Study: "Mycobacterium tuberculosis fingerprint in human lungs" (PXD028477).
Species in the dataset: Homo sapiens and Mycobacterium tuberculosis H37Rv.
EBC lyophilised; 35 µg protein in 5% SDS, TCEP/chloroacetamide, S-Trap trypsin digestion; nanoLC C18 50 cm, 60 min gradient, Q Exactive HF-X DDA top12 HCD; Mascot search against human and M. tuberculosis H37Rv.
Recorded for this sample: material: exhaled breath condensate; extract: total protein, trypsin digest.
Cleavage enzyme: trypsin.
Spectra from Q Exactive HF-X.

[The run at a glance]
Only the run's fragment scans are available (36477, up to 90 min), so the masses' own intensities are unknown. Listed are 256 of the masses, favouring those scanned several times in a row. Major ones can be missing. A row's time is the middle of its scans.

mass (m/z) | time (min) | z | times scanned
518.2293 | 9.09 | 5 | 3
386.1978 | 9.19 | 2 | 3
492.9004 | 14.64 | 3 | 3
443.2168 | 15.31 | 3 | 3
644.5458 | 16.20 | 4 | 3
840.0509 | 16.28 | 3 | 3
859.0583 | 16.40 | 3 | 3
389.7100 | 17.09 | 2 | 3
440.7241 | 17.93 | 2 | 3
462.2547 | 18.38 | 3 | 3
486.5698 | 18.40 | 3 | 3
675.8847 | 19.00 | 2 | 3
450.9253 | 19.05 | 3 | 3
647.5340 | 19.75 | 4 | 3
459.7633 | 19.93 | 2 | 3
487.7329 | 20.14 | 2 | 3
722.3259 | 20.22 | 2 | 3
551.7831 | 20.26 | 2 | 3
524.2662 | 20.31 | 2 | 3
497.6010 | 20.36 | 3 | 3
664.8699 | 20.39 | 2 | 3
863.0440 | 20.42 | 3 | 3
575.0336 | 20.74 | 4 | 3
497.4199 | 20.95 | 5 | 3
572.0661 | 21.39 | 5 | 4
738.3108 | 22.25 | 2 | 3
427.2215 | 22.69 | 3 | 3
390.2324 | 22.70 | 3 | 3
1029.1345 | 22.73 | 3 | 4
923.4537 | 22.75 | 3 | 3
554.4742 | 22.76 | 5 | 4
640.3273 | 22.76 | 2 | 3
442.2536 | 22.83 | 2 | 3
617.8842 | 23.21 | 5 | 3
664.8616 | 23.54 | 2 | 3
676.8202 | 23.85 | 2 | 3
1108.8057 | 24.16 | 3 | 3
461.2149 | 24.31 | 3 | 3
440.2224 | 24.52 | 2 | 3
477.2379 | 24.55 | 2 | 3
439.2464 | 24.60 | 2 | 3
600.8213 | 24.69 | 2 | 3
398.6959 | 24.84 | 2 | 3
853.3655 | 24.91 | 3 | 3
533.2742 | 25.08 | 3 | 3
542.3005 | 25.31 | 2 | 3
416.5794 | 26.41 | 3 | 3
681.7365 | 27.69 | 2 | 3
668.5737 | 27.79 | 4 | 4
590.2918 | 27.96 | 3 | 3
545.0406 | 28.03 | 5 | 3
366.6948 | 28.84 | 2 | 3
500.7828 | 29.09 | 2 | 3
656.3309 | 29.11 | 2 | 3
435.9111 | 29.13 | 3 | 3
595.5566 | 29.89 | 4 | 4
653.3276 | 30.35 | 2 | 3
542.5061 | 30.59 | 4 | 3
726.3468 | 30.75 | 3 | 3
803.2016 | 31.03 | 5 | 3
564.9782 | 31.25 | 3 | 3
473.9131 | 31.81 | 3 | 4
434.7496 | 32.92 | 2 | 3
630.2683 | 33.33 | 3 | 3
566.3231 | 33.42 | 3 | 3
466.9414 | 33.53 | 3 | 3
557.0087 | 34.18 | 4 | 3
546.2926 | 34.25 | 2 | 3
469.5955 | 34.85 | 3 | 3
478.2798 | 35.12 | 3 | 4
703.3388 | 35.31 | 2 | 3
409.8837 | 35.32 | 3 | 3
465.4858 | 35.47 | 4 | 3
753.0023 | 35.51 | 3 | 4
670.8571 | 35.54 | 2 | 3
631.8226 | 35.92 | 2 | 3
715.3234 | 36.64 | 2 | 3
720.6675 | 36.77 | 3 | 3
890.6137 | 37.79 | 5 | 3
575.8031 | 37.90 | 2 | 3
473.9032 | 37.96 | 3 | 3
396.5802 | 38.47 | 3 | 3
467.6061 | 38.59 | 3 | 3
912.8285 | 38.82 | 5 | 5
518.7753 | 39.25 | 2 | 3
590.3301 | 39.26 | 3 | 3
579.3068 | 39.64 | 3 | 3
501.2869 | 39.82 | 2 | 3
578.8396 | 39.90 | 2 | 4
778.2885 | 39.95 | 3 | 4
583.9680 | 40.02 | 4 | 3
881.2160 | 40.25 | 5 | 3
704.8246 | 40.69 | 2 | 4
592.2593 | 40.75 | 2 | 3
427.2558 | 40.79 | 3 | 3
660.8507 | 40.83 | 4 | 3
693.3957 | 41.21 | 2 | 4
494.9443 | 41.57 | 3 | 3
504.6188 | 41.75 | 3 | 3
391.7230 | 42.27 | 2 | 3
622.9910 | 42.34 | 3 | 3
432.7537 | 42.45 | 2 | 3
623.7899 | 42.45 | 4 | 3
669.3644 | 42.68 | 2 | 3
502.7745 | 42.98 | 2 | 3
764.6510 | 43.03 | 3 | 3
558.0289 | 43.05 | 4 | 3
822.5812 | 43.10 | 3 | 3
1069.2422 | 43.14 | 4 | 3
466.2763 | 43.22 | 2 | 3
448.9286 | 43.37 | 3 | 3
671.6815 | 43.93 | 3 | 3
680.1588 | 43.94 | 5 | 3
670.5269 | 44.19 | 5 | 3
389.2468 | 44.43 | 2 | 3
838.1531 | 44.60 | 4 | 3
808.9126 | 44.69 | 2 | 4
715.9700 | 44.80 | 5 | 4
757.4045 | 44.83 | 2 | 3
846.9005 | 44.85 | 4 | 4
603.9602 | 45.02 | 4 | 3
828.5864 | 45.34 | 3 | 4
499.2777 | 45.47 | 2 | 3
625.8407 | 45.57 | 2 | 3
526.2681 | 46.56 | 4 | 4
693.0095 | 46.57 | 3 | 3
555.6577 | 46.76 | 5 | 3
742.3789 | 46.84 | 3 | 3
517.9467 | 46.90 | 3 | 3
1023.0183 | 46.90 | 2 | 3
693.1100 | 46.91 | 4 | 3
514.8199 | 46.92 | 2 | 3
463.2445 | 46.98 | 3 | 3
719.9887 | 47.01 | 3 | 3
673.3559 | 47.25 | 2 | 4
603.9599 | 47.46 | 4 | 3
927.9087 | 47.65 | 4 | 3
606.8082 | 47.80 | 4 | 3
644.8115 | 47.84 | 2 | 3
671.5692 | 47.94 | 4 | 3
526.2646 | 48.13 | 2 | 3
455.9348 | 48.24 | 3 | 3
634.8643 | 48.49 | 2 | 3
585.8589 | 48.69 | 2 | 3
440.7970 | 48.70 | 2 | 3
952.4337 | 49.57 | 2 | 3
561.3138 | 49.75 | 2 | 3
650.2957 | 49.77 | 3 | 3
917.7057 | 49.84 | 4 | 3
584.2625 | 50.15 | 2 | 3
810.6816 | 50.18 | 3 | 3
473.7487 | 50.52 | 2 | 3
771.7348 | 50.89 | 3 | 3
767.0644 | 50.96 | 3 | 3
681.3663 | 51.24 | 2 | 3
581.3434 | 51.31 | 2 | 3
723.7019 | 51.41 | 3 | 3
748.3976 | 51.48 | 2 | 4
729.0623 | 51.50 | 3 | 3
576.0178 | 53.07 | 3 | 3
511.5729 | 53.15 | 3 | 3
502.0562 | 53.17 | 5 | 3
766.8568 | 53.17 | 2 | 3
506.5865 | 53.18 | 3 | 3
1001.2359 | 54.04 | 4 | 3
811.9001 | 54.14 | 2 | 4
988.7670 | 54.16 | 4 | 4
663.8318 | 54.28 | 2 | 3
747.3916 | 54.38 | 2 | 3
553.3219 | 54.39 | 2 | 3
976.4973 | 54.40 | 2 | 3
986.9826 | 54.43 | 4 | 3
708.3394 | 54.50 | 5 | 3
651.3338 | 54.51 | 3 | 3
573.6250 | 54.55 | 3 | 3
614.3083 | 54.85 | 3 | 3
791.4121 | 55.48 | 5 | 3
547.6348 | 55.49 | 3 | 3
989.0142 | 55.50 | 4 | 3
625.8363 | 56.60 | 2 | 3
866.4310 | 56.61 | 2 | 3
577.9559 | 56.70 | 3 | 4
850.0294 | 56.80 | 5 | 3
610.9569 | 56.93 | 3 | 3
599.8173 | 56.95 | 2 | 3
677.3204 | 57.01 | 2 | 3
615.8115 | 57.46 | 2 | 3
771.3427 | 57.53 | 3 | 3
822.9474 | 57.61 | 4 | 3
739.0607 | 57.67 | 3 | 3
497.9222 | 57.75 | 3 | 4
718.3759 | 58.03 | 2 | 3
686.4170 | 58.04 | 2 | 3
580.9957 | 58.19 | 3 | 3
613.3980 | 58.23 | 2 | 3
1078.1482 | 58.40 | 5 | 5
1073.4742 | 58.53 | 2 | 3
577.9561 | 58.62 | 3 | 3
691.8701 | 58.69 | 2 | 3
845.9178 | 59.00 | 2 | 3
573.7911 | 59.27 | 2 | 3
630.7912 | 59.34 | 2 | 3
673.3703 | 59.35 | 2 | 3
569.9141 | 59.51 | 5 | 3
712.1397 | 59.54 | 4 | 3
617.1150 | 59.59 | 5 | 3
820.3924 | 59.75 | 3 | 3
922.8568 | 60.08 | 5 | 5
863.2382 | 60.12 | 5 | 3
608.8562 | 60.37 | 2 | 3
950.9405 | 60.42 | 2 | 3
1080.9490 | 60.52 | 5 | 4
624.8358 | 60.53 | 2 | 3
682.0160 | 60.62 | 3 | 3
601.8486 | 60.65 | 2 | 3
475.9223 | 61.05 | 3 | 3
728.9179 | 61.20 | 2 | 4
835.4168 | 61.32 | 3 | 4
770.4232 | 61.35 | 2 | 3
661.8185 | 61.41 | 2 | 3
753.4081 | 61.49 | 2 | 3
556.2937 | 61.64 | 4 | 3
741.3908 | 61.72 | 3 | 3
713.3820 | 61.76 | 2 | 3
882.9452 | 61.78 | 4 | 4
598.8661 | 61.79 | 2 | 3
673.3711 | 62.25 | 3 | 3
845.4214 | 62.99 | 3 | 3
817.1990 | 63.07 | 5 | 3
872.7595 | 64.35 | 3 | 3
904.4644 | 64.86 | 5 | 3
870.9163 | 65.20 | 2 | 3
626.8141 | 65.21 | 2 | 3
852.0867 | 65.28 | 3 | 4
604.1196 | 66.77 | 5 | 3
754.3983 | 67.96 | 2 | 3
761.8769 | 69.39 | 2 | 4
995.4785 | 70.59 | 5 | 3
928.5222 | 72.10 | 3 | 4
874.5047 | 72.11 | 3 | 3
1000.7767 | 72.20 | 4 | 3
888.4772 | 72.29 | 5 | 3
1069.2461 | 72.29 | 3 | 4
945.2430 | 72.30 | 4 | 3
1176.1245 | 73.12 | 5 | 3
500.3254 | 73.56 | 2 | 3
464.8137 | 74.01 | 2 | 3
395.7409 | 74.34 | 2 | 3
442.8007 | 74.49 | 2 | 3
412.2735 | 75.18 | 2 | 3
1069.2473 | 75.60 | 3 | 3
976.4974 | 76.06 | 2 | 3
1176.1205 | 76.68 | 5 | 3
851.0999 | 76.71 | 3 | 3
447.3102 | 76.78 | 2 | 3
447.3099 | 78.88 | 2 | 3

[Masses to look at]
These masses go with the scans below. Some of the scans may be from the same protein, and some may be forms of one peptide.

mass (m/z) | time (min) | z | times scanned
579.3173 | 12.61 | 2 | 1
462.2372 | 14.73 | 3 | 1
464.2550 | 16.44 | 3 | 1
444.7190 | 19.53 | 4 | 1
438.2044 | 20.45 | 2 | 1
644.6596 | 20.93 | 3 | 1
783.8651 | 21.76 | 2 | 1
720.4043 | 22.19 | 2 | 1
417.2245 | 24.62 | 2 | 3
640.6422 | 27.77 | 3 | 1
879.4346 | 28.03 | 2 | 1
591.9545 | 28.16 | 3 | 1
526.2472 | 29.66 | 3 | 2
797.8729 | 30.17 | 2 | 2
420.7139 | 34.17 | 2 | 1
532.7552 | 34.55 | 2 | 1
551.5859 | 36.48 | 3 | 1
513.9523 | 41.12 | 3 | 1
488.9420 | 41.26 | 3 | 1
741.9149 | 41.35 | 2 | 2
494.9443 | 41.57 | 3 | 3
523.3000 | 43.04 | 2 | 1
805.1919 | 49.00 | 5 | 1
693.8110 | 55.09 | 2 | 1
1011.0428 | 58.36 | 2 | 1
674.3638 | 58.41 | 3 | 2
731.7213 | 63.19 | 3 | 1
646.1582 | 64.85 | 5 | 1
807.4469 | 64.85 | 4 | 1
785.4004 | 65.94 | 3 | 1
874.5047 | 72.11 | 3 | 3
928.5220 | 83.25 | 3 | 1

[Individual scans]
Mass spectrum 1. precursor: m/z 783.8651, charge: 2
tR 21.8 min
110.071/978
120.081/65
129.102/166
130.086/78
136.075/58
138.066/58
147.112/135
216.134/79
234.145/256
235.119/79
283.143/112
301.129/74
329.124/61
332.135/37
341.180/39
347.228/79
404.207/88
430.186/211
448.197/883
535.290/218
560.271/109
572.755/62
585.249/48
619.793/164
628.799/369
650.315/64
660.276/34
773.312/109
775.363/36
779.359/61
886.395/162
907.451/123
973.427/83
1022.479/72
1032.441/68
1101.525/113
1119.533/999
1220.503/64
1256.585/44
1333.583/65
Ion assignments: 147.11 is y1; 234.15 is y2; 347.23 is y3; 535.29 is y5; 650.32 is y6; 779.36 is y7; 907.45 is y8; 1022.48 is y9; 1119.53 is y10; 560.27 is y10++; 1256.59 is y11; 628.80 is y11++; 448.20 is b3; 660.28 is b5; 1032.44 is b8; 1220.50 is b10; 1333.58 is b11; 129.10 is y1-H2O; 130.09 is y1-NH3; 216.13 is y2-H2O; 1101.53 is y10-H2O; 619.79 is y11-H2O++; 430.19 is b3-H2O; 283.14 is a2; 235.12 is int(HP); 301.13 is int(YH); 341.18 is int(PDK); 585.25 is int(PDKED); 110.07 is imm H; 120.08 is imm F; 136.08 is imm Y
Candidate: FYHPDKEDGMLSK [0.99]

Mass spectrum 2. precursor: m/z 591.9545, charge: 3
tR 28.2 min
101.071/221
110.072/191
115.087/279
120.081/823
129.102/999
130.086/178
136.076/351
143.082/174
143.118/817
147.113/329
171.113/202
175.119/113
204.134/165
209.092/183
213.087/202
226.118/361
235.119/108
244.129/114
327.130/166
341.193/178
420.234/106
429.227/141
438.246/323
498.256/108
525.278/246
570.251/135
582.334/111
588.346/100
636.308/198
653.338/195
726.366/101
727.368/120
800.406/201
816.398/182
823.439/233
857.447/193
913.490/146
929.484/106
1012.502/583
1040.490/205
Ion assignments: 147.11 is y1; 204.13 is y2; 341.19 is y3; 438.25 is y4; 525.28 is y5; 653.34 is y6; 800.41 is y7; 913.49 is y8; 244.13 is b2; 129.10 is y1-H2O; 130.09 is y1-NH3; 420.23 is y4-H2O; 636.31 is y6-NH3; 226.12 is b2-H2O; 101.07 is imm Q; 110.07 is imm H; 120.08 is imm F
Candidate: DKP(+15.99)DNFQLFQSPHGK [0.35]

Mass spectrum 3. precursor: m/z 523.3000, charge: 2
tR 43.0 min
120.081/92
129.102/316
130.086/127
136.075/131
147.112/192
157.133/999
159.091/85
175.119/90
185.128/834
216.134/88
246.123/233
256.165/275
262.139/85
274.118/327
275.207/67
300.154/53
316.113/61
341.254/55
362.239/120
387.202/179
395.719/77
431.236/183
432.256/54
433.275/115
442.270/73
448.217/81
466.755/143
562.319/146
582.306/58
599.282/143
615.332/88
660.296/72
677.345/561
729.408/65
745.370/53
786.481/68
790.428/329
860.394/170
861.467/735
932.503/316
Ion assignments: 147.11 is y1; 275.21 is y2; 362.24 is y3; 433.28 is y4; 562.32 is y5; 677.35 is y6; 790.43 is y7; 395.72 is y7++; 861.47 is y8; 431.24 is y8++; 932.50 is y9; 466.76 is y9++; 185.13 is b2; 256.17 is b3; 129.10 is y1-H2O; 130.09 is y1-NH3; 387.20 is y7-NH3++; 157.13 is a2; 216.13 is int(SK); 300.15 is int(AID); 316.11 is int(DEA)
Candidate: LAAIDEASKK [0.99]

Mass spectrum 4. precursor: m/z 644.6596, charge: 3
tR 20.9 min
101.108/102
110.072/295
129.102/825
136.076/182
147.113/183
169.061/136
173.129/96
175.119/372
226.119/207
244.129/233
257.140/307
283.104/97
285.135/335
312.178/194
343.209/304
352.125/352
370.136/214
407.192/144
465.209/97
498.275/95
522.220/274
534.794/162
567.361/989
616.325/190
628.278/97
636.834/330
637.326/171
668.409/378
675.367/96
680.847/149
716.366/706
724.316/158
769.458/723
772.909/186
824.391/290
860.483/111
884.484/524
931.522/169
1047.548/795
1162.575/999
Ion assignments: 147.11 is y1; 675.37 is y6; 860.48 is y7; 931.52 is y8; 534.79 is y9++; 616.33 is y10++; 680.85 is y11++; 716.37 is y12++; 772.91 is y13++; 129.10 is y1-H2O; 169.06 is b2-H2O; 283.10 is b4-H2O; 370.14 is b5-H2O; 101.11 is imm K; 110.07 is imm H; 136.08 is imm Y
Candidate: EGGGSLAEYHAK(+57.02)ASEQLK [0.90]

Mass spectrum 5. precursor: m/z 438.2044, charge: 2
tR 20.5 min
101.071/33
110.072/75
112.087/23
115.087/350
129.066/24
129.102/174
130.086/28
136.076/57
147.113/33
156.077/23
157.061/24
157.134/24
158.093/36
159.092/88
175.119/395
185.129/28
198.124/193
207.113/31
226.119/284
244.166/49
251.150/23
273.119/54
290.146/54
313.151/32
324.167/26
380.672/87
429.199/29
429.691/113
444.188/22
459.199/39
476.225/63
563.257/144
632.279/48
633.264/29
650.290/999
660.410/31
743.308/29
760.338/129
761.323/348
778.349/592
Ion assignments: 175.12 is y1; 290.15 is y2; 476.23 is y3; 563.26 is y4; 650.29 is y5; 778.35 is y6; 226.12 is b2; 313.15 is b3; 158.09 is y1-NH3; 273.12 is y2-NH3; 459.20 is y3-NH3; 632.28 is y5-H2O; 633.26 is y5-NH3; 760.34 is y6-H2O; 761.32 is y6-NH3; 380.67 is y6-H2O++; 198.12 is a2; 429.20 is precursor-H2O++; 429.69 is precursor-NH3++; 101.07 is imm Q; 112.09 is imm R-NH3; 159.09 is imm W
Candidate: PQSSWDR [0.99]

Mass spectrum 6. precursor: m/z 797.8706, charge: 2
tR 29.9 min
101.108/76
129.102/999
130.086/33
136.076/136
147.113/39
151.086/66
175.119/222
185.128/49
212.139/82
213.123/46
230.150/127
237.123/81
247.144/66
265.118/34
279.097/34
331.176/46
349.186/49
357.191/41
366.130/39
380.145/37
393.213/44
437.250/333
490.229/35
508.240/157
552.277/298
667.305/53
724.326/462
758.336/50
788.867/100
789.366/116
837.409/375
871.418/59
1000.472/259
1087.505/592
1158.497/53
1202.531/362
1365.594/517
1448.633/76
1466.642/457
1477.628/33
Ion assignments: 175.12 is y1; 437.25 is y3; 552.28 is y4; 667.31 is y5; 724.33 is y6; 837.41 is y7; 1000.47 is y8; 1087.51 is y9; 1202.53 is y10; 1365.59 is y11; 1466.64 is y12; 230.15 is b2; 393.21 is b3; 508.24 is b4; 758.34 is b6; 871.42 is b7; 1158.50 is b10; 1448.63 is y12-H2O; 212.14 is b2-H2O; 213.12 is b2-NH3; 490.23 is b4-H2O; 101.11 is a1; 788.87 is precursor-H2O++; 789.37 is precursor-NH3++; 237.12 is int(TY-CO); 265.12 is int(TY); 279.10 is int(YD); 366.13 is int(YDS); 380.15 is int(TYD); 136.08 is imm Y
Candidate: KTYDSYLGDDYVR [0.99]

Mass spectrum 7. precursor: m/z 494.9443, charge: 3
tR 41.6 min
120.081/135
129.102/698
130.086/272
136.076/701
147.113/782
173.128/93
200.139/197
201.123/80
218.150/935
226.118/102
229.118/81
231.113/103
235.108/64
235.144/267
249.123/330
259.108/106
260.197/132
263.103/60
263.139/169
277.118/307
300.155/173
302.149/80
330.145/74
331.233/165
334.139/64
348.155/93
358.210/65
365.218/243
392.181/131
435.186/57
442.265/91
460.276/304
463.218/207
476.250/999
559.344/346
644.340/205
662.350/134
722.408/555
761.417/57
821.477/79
Ion assignments: 147.11 is y1; 260.20 is y2; 331.23 is y3; 460.28 is y4; 559.34 is y5; 722.41 is y6; 821.48 is y7; 662.35 is b6; 761.42 is b7; 129.10 is y1-H2O; 130.09 is y1-NH3; 442.27 is y4-H2O; 644.34 is b6-H2O; 173.13 is int(TV-CO); 201.12 is int(TV); 229.12 is int(VE); 235.11 is int(DF-CO); 235.14 is int(VY-CO); 263.10 is int(DF); 263.14 is int(VY); 300.16 is int(VEA); 334.14 is int(DFA); 392.18 is int(YVE); 435.19 is int(DFAT); 463.22 is int(YVEA); 120.08 is imm F; 136.08 is imm Y
Candidate: VKDFATVYVEAIK [0.99]

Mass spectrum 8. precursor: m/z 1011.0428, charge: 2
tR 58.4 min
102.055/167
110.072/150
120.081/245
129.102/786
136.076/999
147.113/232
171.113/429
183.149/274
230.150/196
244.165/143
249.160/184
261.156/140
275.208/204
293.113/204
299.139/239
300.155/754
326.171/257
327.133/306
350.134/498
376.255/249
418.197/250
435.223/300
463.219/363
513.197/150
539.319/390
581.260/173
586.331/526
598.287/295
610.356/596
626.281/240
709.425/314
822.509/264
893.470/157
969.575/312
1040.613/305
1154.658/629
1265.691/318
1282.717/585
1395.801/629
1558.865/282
Ion assignments: 147.11 is y1; 275.21 is y2; 376.26 is y3; 539.32 is y4; 610.36 is y5; 709.43 is y6; 822.51 is y7; 969.58 is y8; 1040.61 is y9; 1154.66 is y10; 1282.72 is y11; 1395.80 is y12; 1558.87 is y13; 171.11 is b2; 300.16 is b3; 463.22 is b4; 626.28 is b5; 129.10 is y1-H2O; 1265.69 is y11-NH3; 435.22 is a4; 598.29 is a5; 230.15 is int(TK); 293.11 is int(EY); 299.14 is int(YY-CO); 327.13 is int(YY); 350.13 is int(GEY); 513.20 is int(GEYY); 102.06 is imm E; 120.08 is imm F; 136.08 is imm Y
Candidate: LGEYYLQNAFLVAYTKK [0.99]

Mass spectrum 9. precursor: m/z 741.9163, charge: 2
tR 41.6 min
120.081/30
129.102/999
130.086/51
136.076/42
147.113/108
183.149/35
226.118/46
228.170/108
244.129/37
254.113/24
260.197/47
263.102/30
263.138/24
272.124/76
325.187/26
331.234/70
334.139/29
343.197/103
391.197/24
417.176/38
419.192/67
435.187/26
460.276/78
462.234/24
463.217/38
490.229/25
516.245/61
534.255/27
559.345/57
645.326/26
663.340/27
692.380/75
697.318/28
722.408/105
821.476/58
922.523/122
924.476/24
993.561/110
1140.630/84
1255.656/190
Same neutral mass as scan 7, in a different charge state and at about the same time. Recurring here: that scan's y1, y2, y3, y4, y5, y6 and y7.
Ion assignments: 147.11 is y1; 260.20 is y2; 331.23 is y3; 460.28 is y4; 559.35 is y5; 722.41 is y6; 821.48 is y7; 922.52 is y8; 993.56 is y9; 1140.63 is y10; 1255.66 is y11; 692.38 is y12++; 228.17 is b2; 343.20 is b3; 924.48 is b8; 129.10 is y1-H2O; 130.09 is y1-NH3; 325.19 is b3-H2O; 645.33 is b6-NH3; 244.13 is int(KD); 263.10 is int(DF); 263.14 is int(VY); 334.14 is int(DFA); 391.20 is int(KDF); 435.19 is int(DFAT); 462.23 is int(KDFA); 463.22 is int(YVEA); 120.08 is imm F; 136.08 is imm Y
Candidate: VKDFATVYVEAIK [0.99]

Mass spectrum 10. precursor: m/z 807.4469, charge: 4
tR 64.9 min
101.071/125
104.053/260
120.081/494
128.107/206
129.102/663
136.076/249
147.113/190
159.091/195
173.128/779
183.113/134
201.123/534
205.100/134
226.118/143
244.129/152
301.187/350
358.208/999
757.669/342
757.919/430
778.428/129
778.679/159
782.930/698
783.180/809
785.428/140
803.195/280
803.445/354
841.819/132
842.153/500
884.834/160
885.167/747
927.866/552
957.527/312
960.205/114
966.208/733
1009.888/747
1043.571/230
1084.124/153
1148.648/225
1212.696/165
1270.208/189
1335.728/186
Ion assignments: 147.11 is y1; 301.19 is y3; 358.21 is y4; 841.82 is y23+++; 884.83 is y24+++; 201.12 is b2; 129.10 is y1-H2O; 183.11 is b2-H2O; 173.13 is a2; 803.20 is precursor-NH3++++; 104.05 is imm M; 120.08 is imm F; 159.09 is imm W; 803.45 is precursor-NH3++++ 13C
Candidate: VTMDKEGLLLLSRPDRVTIGLLFWDGPGK [0.60]

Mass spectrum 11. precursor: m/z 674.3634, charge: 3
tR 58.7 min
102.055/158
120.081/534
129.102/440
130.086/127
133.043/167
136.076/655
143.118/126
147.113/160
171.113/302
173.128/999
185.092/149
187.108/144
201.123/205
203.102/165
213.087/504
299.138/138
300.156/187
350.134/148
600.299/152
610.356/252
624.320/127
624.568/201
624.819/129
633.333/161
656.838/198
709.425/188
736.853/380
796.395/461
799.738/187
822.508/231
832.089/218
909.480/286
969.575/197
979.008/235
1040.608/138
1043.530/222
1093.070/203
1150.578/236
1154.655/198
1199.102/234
Same neutral mass as scan 8, at another charge and at about the same time. Recurring here: that scan's b3, y1, y5, y6, y7, y8, y9 and y10.
Ion assignments: 147.11 is y1; 610.36 is y5; 709.43 is y6; 822.51 is y7; 969.58 is y8; 1040.61 is y9; 1154.66 is y10; 171.11 is b2; 300.16 is b3; 129.10 is y1-H2O; 130.09 is y1-NH3; 143.12 is a2; 350.13 is int(GEY); 102.06 is imm E; 120.08 is imm F; 136.08 is imm Y
Candidate: LGEYYLQNAFLVAYTKK [0.99]

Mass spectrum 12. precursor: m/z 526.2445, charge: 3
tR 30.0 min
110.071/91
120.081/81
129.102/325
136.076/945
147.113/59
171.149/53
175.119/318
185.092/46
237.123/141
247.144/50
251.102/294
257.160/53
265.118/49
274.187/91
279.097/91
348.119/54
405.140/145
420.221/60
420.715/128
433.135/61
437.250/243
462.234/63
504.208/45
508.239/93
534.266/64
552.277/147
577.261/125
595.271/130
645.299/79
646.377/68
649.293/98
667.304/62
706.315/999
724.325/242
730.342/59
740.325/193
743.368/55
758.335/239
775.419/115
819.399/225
Ion assignments: no assignments
Candidate: no confident match

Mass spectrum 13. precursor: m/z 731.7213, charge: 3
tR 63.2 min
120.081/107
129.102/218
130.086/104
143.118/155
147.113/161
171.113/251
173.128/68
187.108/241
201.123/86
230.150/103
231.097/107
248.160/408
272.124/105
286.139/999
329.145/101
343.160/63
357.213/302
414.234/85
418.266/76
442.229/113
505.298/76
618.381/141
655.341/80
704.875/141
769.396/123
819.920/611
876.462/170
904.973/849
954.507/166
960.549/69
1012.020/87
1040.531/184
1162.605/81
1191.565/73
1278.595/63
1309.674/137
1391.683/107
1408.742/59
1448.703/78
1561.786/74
Ion assignments: 147.11 is y1; 248.16 is y2; 418.27 is y4; 505.30 is y5; 618.38 is y6; 960.55 is y9; 1162.61 is y11; 1309.67 is y12; 655.34 is y12++; 1408.74 is y13; 704.88 is y13++; 769.40 is y14++; 819.92 is y15++; 876.46 is y16++; 904.97 is y17++; 954.51 is y18++; 1012.02 is y19++; 1040.53 is y20++; 171.11 is b2; 286.14 is b3; 442.23 is b5; 129.10 is y1-H2O; 130.09 is y1-NH3; 230.15 is y2-H2O; 201.12 is y4-NH3++; 143.12 is a2; 414.23 is a5; 231.10 is int(TE); 272.12 is int(GDV); 329.15 is int(GDVG); 120.08 is imm F
Candidate: LGDVGITEVFSDRADLSGITK [0.99]

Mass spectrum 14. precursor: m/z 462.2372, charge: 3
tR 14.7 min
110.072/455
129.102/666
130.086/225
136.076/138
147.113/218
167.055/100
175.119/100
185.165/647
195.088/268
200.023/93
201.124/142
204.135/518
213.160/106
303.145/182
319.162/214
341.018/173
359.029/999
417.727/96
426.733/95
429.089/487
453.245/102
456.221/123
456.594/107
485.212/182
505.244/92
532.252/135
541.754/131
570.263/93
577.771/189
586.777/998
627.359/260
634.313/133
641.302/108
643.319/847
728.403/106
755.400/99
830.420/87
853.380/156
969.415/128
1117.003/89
Ion assignments: 147.11 is y1; 204.14 is y2; 319.16 is y3; 456.22 is y4; 641.30 is y6; 853.38 is y8; 505.24 is y9++; 586.78 is y10++; 643.32 is y11++; 213.16 is b2; 129.10 is y1-H2O; 130.09 is y1-NH3; 577.77 is y10-H2O++; 634.31 is y11-H2O++; 185.17 is a2; 532.25 is int(YRPD); 110.07 is imm H; 136.08 is imm Y
Candidate: VLYRPDGQHDGK [0.99]

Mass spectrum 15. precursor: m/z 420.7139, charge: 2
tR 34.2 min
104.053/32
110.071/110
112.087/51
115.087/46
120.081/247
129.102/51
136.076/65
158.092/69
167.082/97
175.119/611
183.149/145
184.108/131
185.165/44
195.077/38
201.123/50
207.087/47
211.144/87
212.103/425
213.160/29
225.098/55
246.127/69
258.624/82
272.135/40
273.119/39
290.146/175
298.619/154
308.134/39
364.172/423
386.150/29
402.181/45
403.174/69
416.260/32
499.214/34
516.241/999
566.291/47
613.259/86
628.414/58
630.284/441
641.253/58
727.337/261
Ion assignments: 175.12 is y1; 290.15 is y2; 516.24 is y4; 258.62 is y4++; 630.28 is y5; 727.34 is y6; 364.17 is y6++; 211.14 is b2; 158.09 is y1-NH3; 272.14 is y2-H2O; 273.12 is y2-NH3; 499.21 is y4-NH3; 613.26 is y5-NH3; 183.15 is a2; 184.11 is int(PN-CO); 212.10 is int(PN); 112.09 is imm R-NH3
Candidate: LPNPEDR [0.99]

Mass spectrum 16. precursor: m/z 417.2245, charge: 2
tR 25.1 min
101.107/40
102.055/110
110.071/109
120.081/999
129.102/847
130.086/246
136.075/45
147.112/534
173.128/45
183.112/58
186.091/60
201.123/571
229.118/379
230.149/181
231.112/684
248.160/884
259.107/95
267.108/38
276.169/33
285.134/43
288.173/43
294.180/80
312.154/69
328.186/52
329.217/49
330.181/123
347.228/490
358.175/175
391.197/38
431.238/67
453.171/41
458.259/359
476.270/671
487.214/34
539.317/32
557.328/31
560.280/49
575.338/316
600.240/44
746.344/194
Ion assignments: 147.11 is y1; 248.16 is y2; 347.23 is y3; 476.27 is y4; 575.34 is y5; 288.17 is y5++; 259.11 is b2; 358.18 is b3; 487.21 is b4; 129.10 is y1-H2O; 130.09 is y1-NH3; 230.15 is y2-H2O; 329.22 is y3-H2O; 458.26 is y4-H2O; 557.33 is y5-H2O; 231.11 is a2; 330.18 is a3; 173.13 is int(VT-CO); 183.11 is int(VT-H2O); 201.12 is int(VT); 229.12 is int(VE); 328.19 is int(VEV); 101.11 is imm K; 102.06 is imm E; 120.08 is imm F
Candidate: FE(-18.01)VEVTK [0.90]

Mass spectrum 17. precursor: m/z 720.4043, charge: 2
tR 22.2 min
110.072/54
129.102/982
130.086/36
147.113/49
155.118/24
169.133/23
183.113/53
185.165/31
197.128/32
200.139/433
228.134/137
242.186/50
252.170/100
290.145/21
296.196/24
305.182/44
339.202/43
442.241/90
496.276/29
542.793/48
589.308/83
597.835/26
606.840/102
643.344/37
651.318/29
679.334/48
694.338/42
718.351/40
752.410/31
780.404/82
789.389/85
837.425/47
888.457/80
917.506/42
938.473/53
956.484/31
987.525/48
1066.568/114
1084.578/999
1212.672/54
Ion assignments: 147.11 is y1; 305.18 is y3; 442.24 is y4; 589.31 is y5; 718.35 is y6; 789.39 is y7; 888.46 is y8; 987.53 is y9; 1084.58 is y10; 542.79 is y10++; 1212.67 is y11; 606.84 is y11++; 228.13 is b2; 129.10 is y1-H2O; 130.09 is y1-NH3; 1066.57 is y10-H2O; 597.84 is y11-H2O++; 339.20 is b3-NH3; 200.14 is a2; 169.13 is int(PV-CO); 197.13 is int(PV); 242.19 is int(LK); 296.20 is int(PVV); 496.28 is int(PVVAE); 643.34 is int(PVVAEF); 110.07 is imm H
Candidate: NLKPVVAEFHGTK [0.99]

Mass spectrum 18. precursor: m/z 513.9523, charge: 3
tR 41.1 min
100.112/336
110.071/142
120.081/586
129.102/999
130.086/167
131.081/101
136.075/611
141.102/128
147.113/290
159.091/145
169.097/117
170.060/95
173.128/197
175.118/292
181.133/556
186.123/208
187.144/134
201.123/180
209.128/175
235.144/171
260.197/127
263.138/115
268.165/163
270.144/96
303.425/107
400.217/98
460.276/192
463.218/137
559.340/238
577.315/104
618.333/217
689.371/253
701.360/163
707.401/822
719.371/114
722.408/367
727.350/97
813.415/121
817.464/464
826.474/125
Relative to scan 9, this peptide measures about 57.02 Da heavier. Recurring here: scan 9's y1, y2, y4, y5 and y6. Moved by the same mass: scan 9's b3 to 400.22.
Ion assignments: 147.11 is y1; 260.20 is y2; 460.28 is y4; 559.34 is y5; 722.41 is y6; 400.22 is b3; 719.37 is b6; 129.10 is y1-H2O; 130.09 is y1-NH3; 268.17 is b2-NH3; 701.36 is b6-H2O; 463.22 is int(YVEA); 120.08 is imm F; 136.08 is imm Y
Candidate: VK(+57.02)DFATVYVEAIK [0.60]; (+57.02)-VKDFATVYVEAIK [0.10]
These differ only in where the modification sits.

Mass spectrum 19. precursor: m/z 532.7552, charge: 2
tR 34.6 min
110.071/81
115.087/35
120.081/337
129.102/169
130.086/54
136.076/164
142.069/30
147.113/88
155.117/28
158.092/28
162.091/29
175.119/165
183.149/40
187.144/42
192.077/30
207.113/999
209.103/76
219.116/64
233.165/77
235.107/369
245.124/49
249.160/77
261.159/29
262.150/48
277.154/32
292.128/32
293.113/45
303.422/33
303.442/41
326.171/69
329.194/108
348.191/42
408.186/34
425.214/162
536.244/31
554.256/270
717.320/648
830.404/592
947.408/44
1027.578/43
Ion assignments: 175.12 is y1; 262.15 is y2; 425.21 is y3; 554.26 is y4; 717.32 is y5; 830.40 is y6; 235.11 is b2; 348.19 is b3; 158.09 is y1-NH3; 245.12 is y2-NH3; 408.19 is y3-NH3; 536.24 is y4-H2O; 207.11 is a2; 233.17 is int(FL-CO); 249.16 is int(LY-CO); 261.16 is int(FL); 277.15 is int(LY); 293.11 is int(YE); 120.08 is imm F; 136.08 is imm Y
Candidate: SFLYEYSR [0.99]

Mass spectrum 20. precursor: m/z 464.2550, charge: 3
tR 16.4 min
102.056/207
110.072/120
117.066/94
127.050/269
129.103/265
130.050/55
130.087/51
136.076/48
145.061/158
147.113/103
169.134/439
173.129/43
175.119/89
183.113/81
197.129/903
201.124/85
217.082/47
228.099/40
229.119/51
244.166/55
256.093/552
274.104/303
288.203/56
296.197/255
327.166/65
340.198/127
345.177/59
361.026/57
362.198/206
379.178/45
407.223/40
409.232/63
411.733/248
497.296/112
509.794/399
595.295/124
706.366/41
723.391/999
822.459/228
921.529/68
Ion assignments: 147.11 is y1; 497.30 is y4; 723.39 is y6; 362.20 is y6++; 822.46 is y7; 411.73 is y7++; 921.53 is y8; 509.79 is y9++; 145.06 is b2; 274.10 is b3; 129.10 is y1-H2O; 130.09 is y1-NH3; 706.37 is y6-NH3; 127.05 is b2-H2O; 256.09 is b3-H2O; 117.07 is a2; 169.13 is int(VP-CO); 197.13 is int(VP); 201.12 is int(EV-CO); 217.08 is int(SE); 229.12 is int(EV); 296.20 is int(VPV); 102.06 is imm E; 110.07 is imm H
Candidate: GSEVPVVPEHGRK [0.99]

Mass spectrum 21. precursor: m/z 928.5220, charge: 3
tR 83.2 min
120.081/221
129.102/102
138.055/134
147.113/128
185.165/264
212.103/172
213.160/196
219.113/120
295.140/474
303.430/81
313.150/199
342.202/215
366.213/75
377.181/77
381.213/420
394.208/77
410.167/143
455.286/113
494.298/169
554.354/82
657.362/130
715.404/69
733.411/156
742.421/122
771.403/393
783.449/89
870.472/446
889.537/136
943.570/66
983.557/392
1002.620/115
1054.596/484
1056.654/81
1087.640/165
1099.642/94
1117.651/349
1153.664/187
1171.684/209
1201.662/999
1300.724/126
Ion assignments: 147.11 is y1; 381.21 is y3; 494.30 is y4; 657.36 is y5; 771.40 is y6; 870.47 is y7; 983.56 is y8; 1054.60 is y9; 1201.66 is y10; 1300.72 is y11; 213.16 is b2; 342.20 is b3; 455.29 is b4; 554.35 is b5; 943.57 is b7; 1056.65 is b8; 1171.68 is b9; 742.42 is b12++; 129.10 is y1-H2O; 1153.66 is b9-H2O; 733.41 is b12-H2O++; 185.17 is a2; 212.10 is int(PN); 219.11 is int(FA); 295.14 is int(PNT-H2O); 313.15 is int(PNT); 377.18 is int(VNY); 120.08 is imm F
Candidate: IVELVK(+162.05)VLDPNTVFALVNYISFK [0.90]

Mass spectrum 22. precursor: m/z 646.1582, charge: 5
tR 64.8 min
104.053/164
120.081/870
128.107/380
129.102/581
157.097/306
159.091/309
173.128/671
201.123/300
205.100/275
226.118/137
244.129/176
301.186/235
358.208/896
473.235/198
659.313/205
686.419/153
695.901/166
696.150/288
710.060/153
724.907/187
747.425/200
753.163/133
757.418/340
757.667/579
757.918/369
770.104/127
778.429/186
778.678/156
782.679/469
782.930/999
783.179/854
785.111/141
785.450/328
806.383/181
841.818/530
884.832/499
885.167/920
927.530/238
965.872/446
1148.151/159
Ion assignments: 301.19 is y3; 358.21 is y4; 473.24 is y5; 659.31 is y6; 806.38 is y7; 747.43 is y20+++; 785.11 is y21+++; 841.82 is y23+++; 884.83 is y24+++; 927.53 is y25+++; 965.87 is y26+++; 201.12 is b2; 770.10 is b21+++; 129.10 is y1-H2O; 173.13 is a2; 244.13 is int(DK); 104.05 is imm M; 120.08 is imm F; 159.09 is imm W; 785.45 is y21+++ 13C; 885.17 is y24+++ 13C
Candidate: VTMDKEGLLLLSRPDRVTIGLLFWDGPGK [0.90]

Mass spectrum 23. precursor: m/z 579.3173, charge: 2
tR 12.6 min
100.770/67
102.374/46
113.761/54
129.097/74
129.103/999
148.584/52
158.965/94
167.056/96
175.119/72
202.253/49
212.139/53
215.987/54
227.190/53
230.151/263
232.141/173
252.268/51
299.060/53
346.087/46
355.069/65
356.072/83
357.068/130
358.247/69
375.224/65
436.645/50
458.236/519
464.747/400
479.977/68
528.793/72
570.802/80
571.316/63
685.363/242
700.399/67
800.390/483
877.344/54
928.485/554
Ion assignments: 175.12 is y1; 232.14 is y2; 458.24 is y4; 571.32 is y5; 685.36 is y6; 800.39 is y7; 928.49 is y8; 464.75 is y8++; 528.79 is y9++; 230.15 is b2; 358.25 is b3; 700.40 is b6; 212.14 is b2-H2O; 570.80 is precursor-NH3++
Candidate: TKKDNIPEGR [0.99]

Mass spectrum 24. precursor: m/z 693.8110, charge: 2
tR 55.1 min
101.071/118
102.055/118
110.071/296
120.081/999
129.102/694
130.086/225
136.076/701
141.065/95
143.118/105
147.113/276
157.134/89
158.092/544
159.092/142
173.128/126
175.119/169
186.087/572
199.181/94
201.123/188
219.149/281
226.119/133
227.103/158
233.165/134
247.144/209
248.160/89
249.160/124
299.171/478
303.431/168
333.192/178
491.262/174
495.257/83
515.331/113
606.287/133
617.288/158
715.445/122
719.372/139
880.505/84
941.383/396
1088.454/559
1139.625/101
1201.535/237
Ion assignments: 147.11 is y1; 333.19 is y2; 491.26 is y4; 606.29 is y5; 719.37 is y6; 941.38 is y7; 1088.45 is y8; 1201.54 is y9; 186.09 is b2; 299.17 is b3; 129.10 is y1-H2O; 130.09 is y1-NH3; 158.09 is a2; 120.08 is imm F; 159.09 is imm W
Candidate: NALFC(+119.00)LDSAWK [0.90]

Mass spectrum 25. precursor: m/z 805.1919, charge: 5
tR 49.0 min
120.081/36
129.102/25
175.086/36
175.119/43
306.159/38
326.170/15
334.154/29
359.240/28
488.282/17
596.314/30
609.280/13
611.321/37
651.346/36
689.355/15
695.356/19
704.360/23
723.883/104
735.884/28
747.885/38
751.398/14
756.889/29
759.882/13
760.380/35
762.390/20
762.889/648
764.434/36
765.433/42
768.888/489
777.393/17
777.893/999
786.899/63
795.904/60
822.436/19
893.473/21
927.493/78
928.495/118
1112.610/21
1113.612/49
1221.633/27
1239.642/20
Ion assignments: no assignments
Candidate: unknown

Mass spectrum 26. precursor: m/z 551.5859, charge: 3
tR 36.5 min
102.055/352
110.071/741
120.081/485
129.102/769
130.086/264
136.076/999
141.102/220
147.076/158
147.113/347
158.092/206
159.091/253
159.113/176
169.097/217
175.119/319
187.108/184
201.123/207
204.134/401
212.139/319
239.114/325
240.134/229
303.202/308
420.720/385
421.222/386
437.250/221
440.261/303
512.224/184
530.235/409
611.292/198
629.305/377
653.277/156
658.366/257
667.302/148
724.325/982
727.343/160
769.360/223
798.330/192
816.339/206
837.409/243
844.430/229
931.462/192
Ion assignments: 175.12 is y1; 437.25 is y3; 667.30 is y5; 724.33 is y6; 837.41 is y7; 653.28 is b5; 816.34 is b6; 158.09 is y1-NH3; 798.33 is b6-H2O; 159.11 is a1; 136.08 is imm Y
Candidate: K(+58.01)TYDSYLGDDYVR [0.50]

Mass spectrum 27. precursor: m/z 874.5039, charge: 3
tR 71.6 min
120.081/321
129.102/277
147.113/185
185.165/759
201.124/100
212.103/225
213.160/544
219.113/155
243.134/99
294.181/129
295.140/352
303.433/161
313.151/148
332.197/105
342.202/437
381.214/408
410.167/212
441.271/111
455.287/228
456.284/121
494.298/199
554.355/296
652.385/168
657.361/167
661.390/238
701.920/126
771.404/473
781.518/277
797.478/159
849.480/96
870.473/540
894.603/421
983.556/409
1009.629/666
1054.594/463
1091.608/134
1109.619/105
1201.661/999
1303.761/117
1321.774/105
Compared with scan 21, this peptide measures about 162.05 Da lighter. Shared peaks include that scan's y3, y4, y5, y6, y7, y8, y9 and y10. Shifted by that mass, divided by the ion's charge: scan 21's b7 to 781.52, b8 to 894.60, b9 to 1009.63, b12++ to 661.39.
Ion assignments: 147.11 is y1; 294.18 is y2; 381.21 is y3; 494.30 is y4; 657.36 is y5; 771.40 is y6; 870.47 is y7; 983.56 is y8; 1054.59 is y9; 1201.66 is y10; 213.16 is b2; 342.20 is b3; 455.29 is b4; 554.36 is b5; 781.52 is b7; 894.60 is b8; 1009.63 is b9; 1321.77 is b12; 661.39 is b12++; 129.10 is y1-H2O; 1303.76 is b12-H2O; 652.39 is b12-H2O++; 701.92 is b13-H2O++; 185.17 is a2; 201.12 is int(TV); 212.10 is int(PN); 219.11 is int(FA); 243.13 is int(EL); 295.14 is int(PNT-H2O); 313.15 is int(PNT); 332.20 is int(FAL); 441.27 is int(VELV); 456.28 is int(KVLD); 120.08 is imm F
Candidate: IVELVKVLDPNTVFALVNYISFK [0.99]

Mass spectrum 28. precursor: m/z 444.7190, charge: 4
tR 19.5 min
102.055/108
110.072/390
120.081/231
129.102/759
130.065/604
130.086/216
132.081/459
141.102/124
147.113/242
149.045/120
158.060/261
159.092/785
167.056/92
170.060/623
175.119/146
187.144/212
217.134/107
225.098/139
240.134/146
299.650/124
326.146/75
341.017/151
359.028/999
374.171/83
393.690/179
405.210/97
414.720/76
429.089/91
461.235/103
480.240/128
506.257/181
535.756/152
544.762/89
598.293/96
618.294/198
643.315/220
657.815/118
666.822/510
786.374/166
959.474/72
Ion assignments: 175.12 is y1; 405.21 is y3; 506.26 is y4; 643.32 is y5; 414.72 is y6++; 959.47 is y7; 480.24 is y7++; 544.76 is y8++; 618.29 is y9++; 666.82 is y10++; 535.76 is y8-H2O++; 657.82 is y10-H2O++; 374.17 is int(PFE); 102.06 is imm E; 110.07 is imm H; 120.08 is imm F; 159.09 is imm W
Candidate: WEKPFEMK(+57.02)HTTER [0.90]

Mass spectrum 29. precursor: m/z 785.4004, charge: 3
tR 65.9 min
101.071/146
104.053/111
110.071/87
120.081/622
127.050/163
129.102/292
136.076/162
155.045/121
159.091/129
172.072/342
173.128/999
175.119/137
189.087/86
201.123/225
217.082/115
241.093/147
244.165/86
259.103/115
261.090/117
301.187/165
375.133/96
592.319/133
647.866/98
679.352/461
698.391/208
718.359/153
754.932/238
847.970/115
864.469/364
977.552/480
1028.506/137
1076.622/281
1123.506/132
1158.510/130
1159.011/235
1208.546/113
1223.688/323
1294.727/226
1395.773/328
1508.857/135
Ion assignments: 175.12 is y1; 592.32 is y5; 679.35 is y6; 864.47 is y7; 977.55 is y8; 1076.62 is y9; 1223.69 is y10; 1294.73 is y11; 647.87 is y11++; 1395.77 is y12; 698.39 is y12++; 1508.86 is y13; 754.93 is y13++; 847.97 is y14++; 172.07 is b2; 259.10 is b3; 155.05 is b2-NH3; 241.09 is b3-H2O; 189.09 is int(SE-CO); 217.08 is int(SE); 101.07 is imm Q; 120.08 is imm F; 159.09 is imm W
Candidate: GNSEGNTWLTAFVLK(+57.02)SFAQAR [0.90]

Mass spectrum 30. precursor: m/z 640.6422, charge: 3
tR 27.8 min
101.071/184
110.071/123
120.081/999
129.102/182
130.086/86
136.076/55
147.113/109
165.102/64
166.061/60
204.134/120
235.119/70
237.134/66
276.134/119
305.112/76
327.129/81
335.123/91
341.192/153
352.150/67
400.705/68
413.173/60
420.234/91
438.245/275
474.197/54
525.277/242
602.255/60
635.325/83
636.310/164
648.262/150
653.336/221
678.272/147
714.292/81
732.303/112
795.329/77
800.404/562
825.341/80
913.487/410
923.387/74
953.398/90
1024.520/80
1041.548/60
Ion assignments: 147.11 is y1; 204.13 is y2; 341.19 is y3; 438.25 is y4; 525.28 is y5; 653.34 is y6; 800.40 is y7; 400.71 is y7++; 913.49 is y8; 1041.55 is y9; 732.30 is b5; 129.10 is y1-H2O; 130.09 is y1-NH3; 420.23 is y4-H2O; 635.33 is y6-H2O; 636.31 is y6-NH3; 1024.52 is y9-NH3; 714.29 is b5-H2O; 235.12 is int(PH); 276.13 is int(FQ); 327.13 is int(PDN); 474.20 is int(PDNF); 602.26 is int(PDNFQ); 101.07 is imm Q; 110.07 is imm H; 120.08 is imm F
Candidate: DK(+162.05)PDNFQLFQSPHGK [0.90]

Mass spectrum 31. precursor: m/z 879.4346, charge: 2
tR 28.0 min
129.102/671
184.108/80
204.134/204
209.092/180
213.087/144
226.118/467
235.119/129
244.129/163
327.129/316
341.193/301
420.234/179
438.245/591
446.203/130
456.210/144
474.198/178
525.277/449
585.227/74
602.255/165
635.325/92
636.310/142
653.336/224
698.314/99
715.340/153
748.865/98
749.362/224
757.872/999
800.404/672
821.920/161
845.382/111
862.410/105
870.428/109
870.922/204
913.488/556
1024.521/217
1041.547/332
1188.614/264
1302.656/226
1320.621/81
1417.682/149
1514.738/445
Compared with scan 30, this peptide measures about 162.05 Da lighter. Shared peaks include that scan's y2, y3, y4, y5, y6, y7, y8 and y9.
Ion assignments: 204.13 is y2; 341.19 is y3; 438.25 is y4; 525.28 is y5; 653.34 is y6; 800.40 is y7; 913.49 is y8; 1041.55 is y9; 1188.61 is y10; 1302.66 is y11; 1514.74 is y13; 757.87 is y13++; 821.92 is y14++; 244.13 is b2; 456.21 is b4; 845.38 is b7; 1320.62 is b11; 1417.68 is b12; 129.10 is y1-H2O; 420.23 is y4-H2O; 635.33 is y6-H2O; 636.31 is y6-NH3; 1024.52 is y9-NH3; 748.87 is y13-H2O++; 749.36 is y13-NH3++; 226.12 is b2-H2O; 870.43 is precursor-H2O++; 870.92 is precursor-NH3++; 213.09 is int(PD); 235.12 is int(PH); 327.13 is int(PDN); 474.20 is int(PDNF); 602.26 is int(PDNFQ); 715.34 is int(PDNFQL)
Candidate: DKPDNFQLFQSPHGK [0.99]

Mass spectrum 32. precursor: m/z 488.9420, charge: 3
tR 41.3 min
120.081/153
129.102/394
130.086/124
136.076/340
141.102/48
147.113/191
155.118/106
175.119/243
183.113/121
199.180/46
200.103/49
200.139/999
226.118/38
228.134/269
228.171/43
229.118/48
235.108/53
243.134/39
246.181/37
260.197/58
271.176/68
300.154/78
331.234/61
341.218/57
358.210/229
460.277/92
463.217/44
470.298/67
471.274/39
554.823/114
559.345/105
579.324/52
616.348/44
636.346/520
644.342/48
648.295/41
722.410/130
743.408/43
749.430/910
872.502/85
Ion assignments: 147.11 is y1; 260.20 is y2; 331.23 is y3; 460.28 is y4; 559.35 is y5; 722.41 is y6; 228.17 is b2; 644.34 is b6; 743.41 is b7; 129.10 is y1-H2O; 130.09 is y1-NH3; 616.35 is a6; 300.15 is int(VEA); 463.22 is int(YVEA); 120.08 is imm F; 136.08 is imm Y
Candidate: VKD(-18.01)FATVYVEAIK [0.45]; VKDFAT(-18.01)VYVEAIK [0.40]
These differ only in where the modification sits.

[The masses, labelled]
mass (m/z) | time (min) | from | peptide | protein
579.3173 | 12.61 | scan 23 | TKKDNIPEGR | -
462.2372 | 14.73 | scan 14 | VLYRPDGQHDGK | CNTN1
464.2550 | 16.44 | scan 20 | GSEVPVVPEHGRK | -
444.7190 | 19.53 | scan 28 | WEKPFEMK(+57.02)HTTER | -
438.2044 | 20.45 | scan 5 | PQSSWDR | -
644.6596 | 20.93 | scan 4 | EGGGSLAEYHAK(+57.02)ASEQLK | -
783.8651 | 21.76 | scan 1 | FYHPDKEDGMLSK | -
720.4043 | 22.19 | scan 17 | NLKPVVAEFHGTK | -
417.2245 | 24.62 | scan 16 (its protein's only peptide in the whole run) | FE(-18.01)VEVTK | DNAH8 (rests on one peptide)
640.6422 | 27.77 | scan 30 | DK(+162.05)PDNFQLFQSPHGK | -
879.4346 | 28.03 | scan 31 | DKPDNFQLFQSPHGK | -
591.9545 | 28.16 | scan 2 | DKP(+15.99)DNFQLFQSPHGK (only a guess) | -
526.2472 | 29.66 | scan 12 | unknown | -
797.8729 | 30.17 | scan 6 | KTYDSYLGDDYVR | -
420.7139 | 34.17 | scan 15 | LPNPEDR | -
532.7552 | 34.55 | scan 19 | SFLYEYSR | -
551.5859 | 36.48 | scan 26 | K(+58.01)TYDSYLGDDYVR (only a guess) | -
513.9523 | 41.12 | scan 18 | VK(+57.02)DFATVYVEAIK (uncertain) | -
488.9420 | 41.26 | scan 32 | VKD(-18.01)FATVYVEAIK (site uncertain) | -
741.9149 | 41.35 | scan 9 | VKDFATVYVEAIK | -
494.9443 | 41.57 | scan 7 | VKDFATVYVEAIK | -
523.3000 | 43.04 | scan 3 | LAAIDEASKK | -
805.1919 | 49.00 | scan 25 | unknown | -
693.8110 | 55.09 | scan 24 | NALFC(+119.00)LDSAWK | -
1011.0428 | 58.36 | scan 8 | LGEYYLQNAFLVAYTKK | -
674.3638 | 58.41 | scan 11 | LGEYYLQNAFLVAYTKK | -
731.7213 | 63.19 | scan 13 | LGDVGITEVFSDRADLSGITK | -
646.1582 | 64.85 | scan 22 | VTMDKEGLLLLSRPDRVTIGLLFWDGPGK | -
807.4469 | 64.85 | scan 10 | VTMDKEGLLLLSRPDRVTIGLLFWDGPGK (uncertain) | -
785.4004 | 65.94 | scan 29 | GNSEGNTWLTAFVLK(+57.02)SFAQAR | -
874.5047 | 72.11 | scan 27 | IVELVKVLDPNTVFALVNYISFK | -
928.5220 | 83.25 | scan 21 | IVELVK(+162.05)VLDPNTVFALVNYISFK | -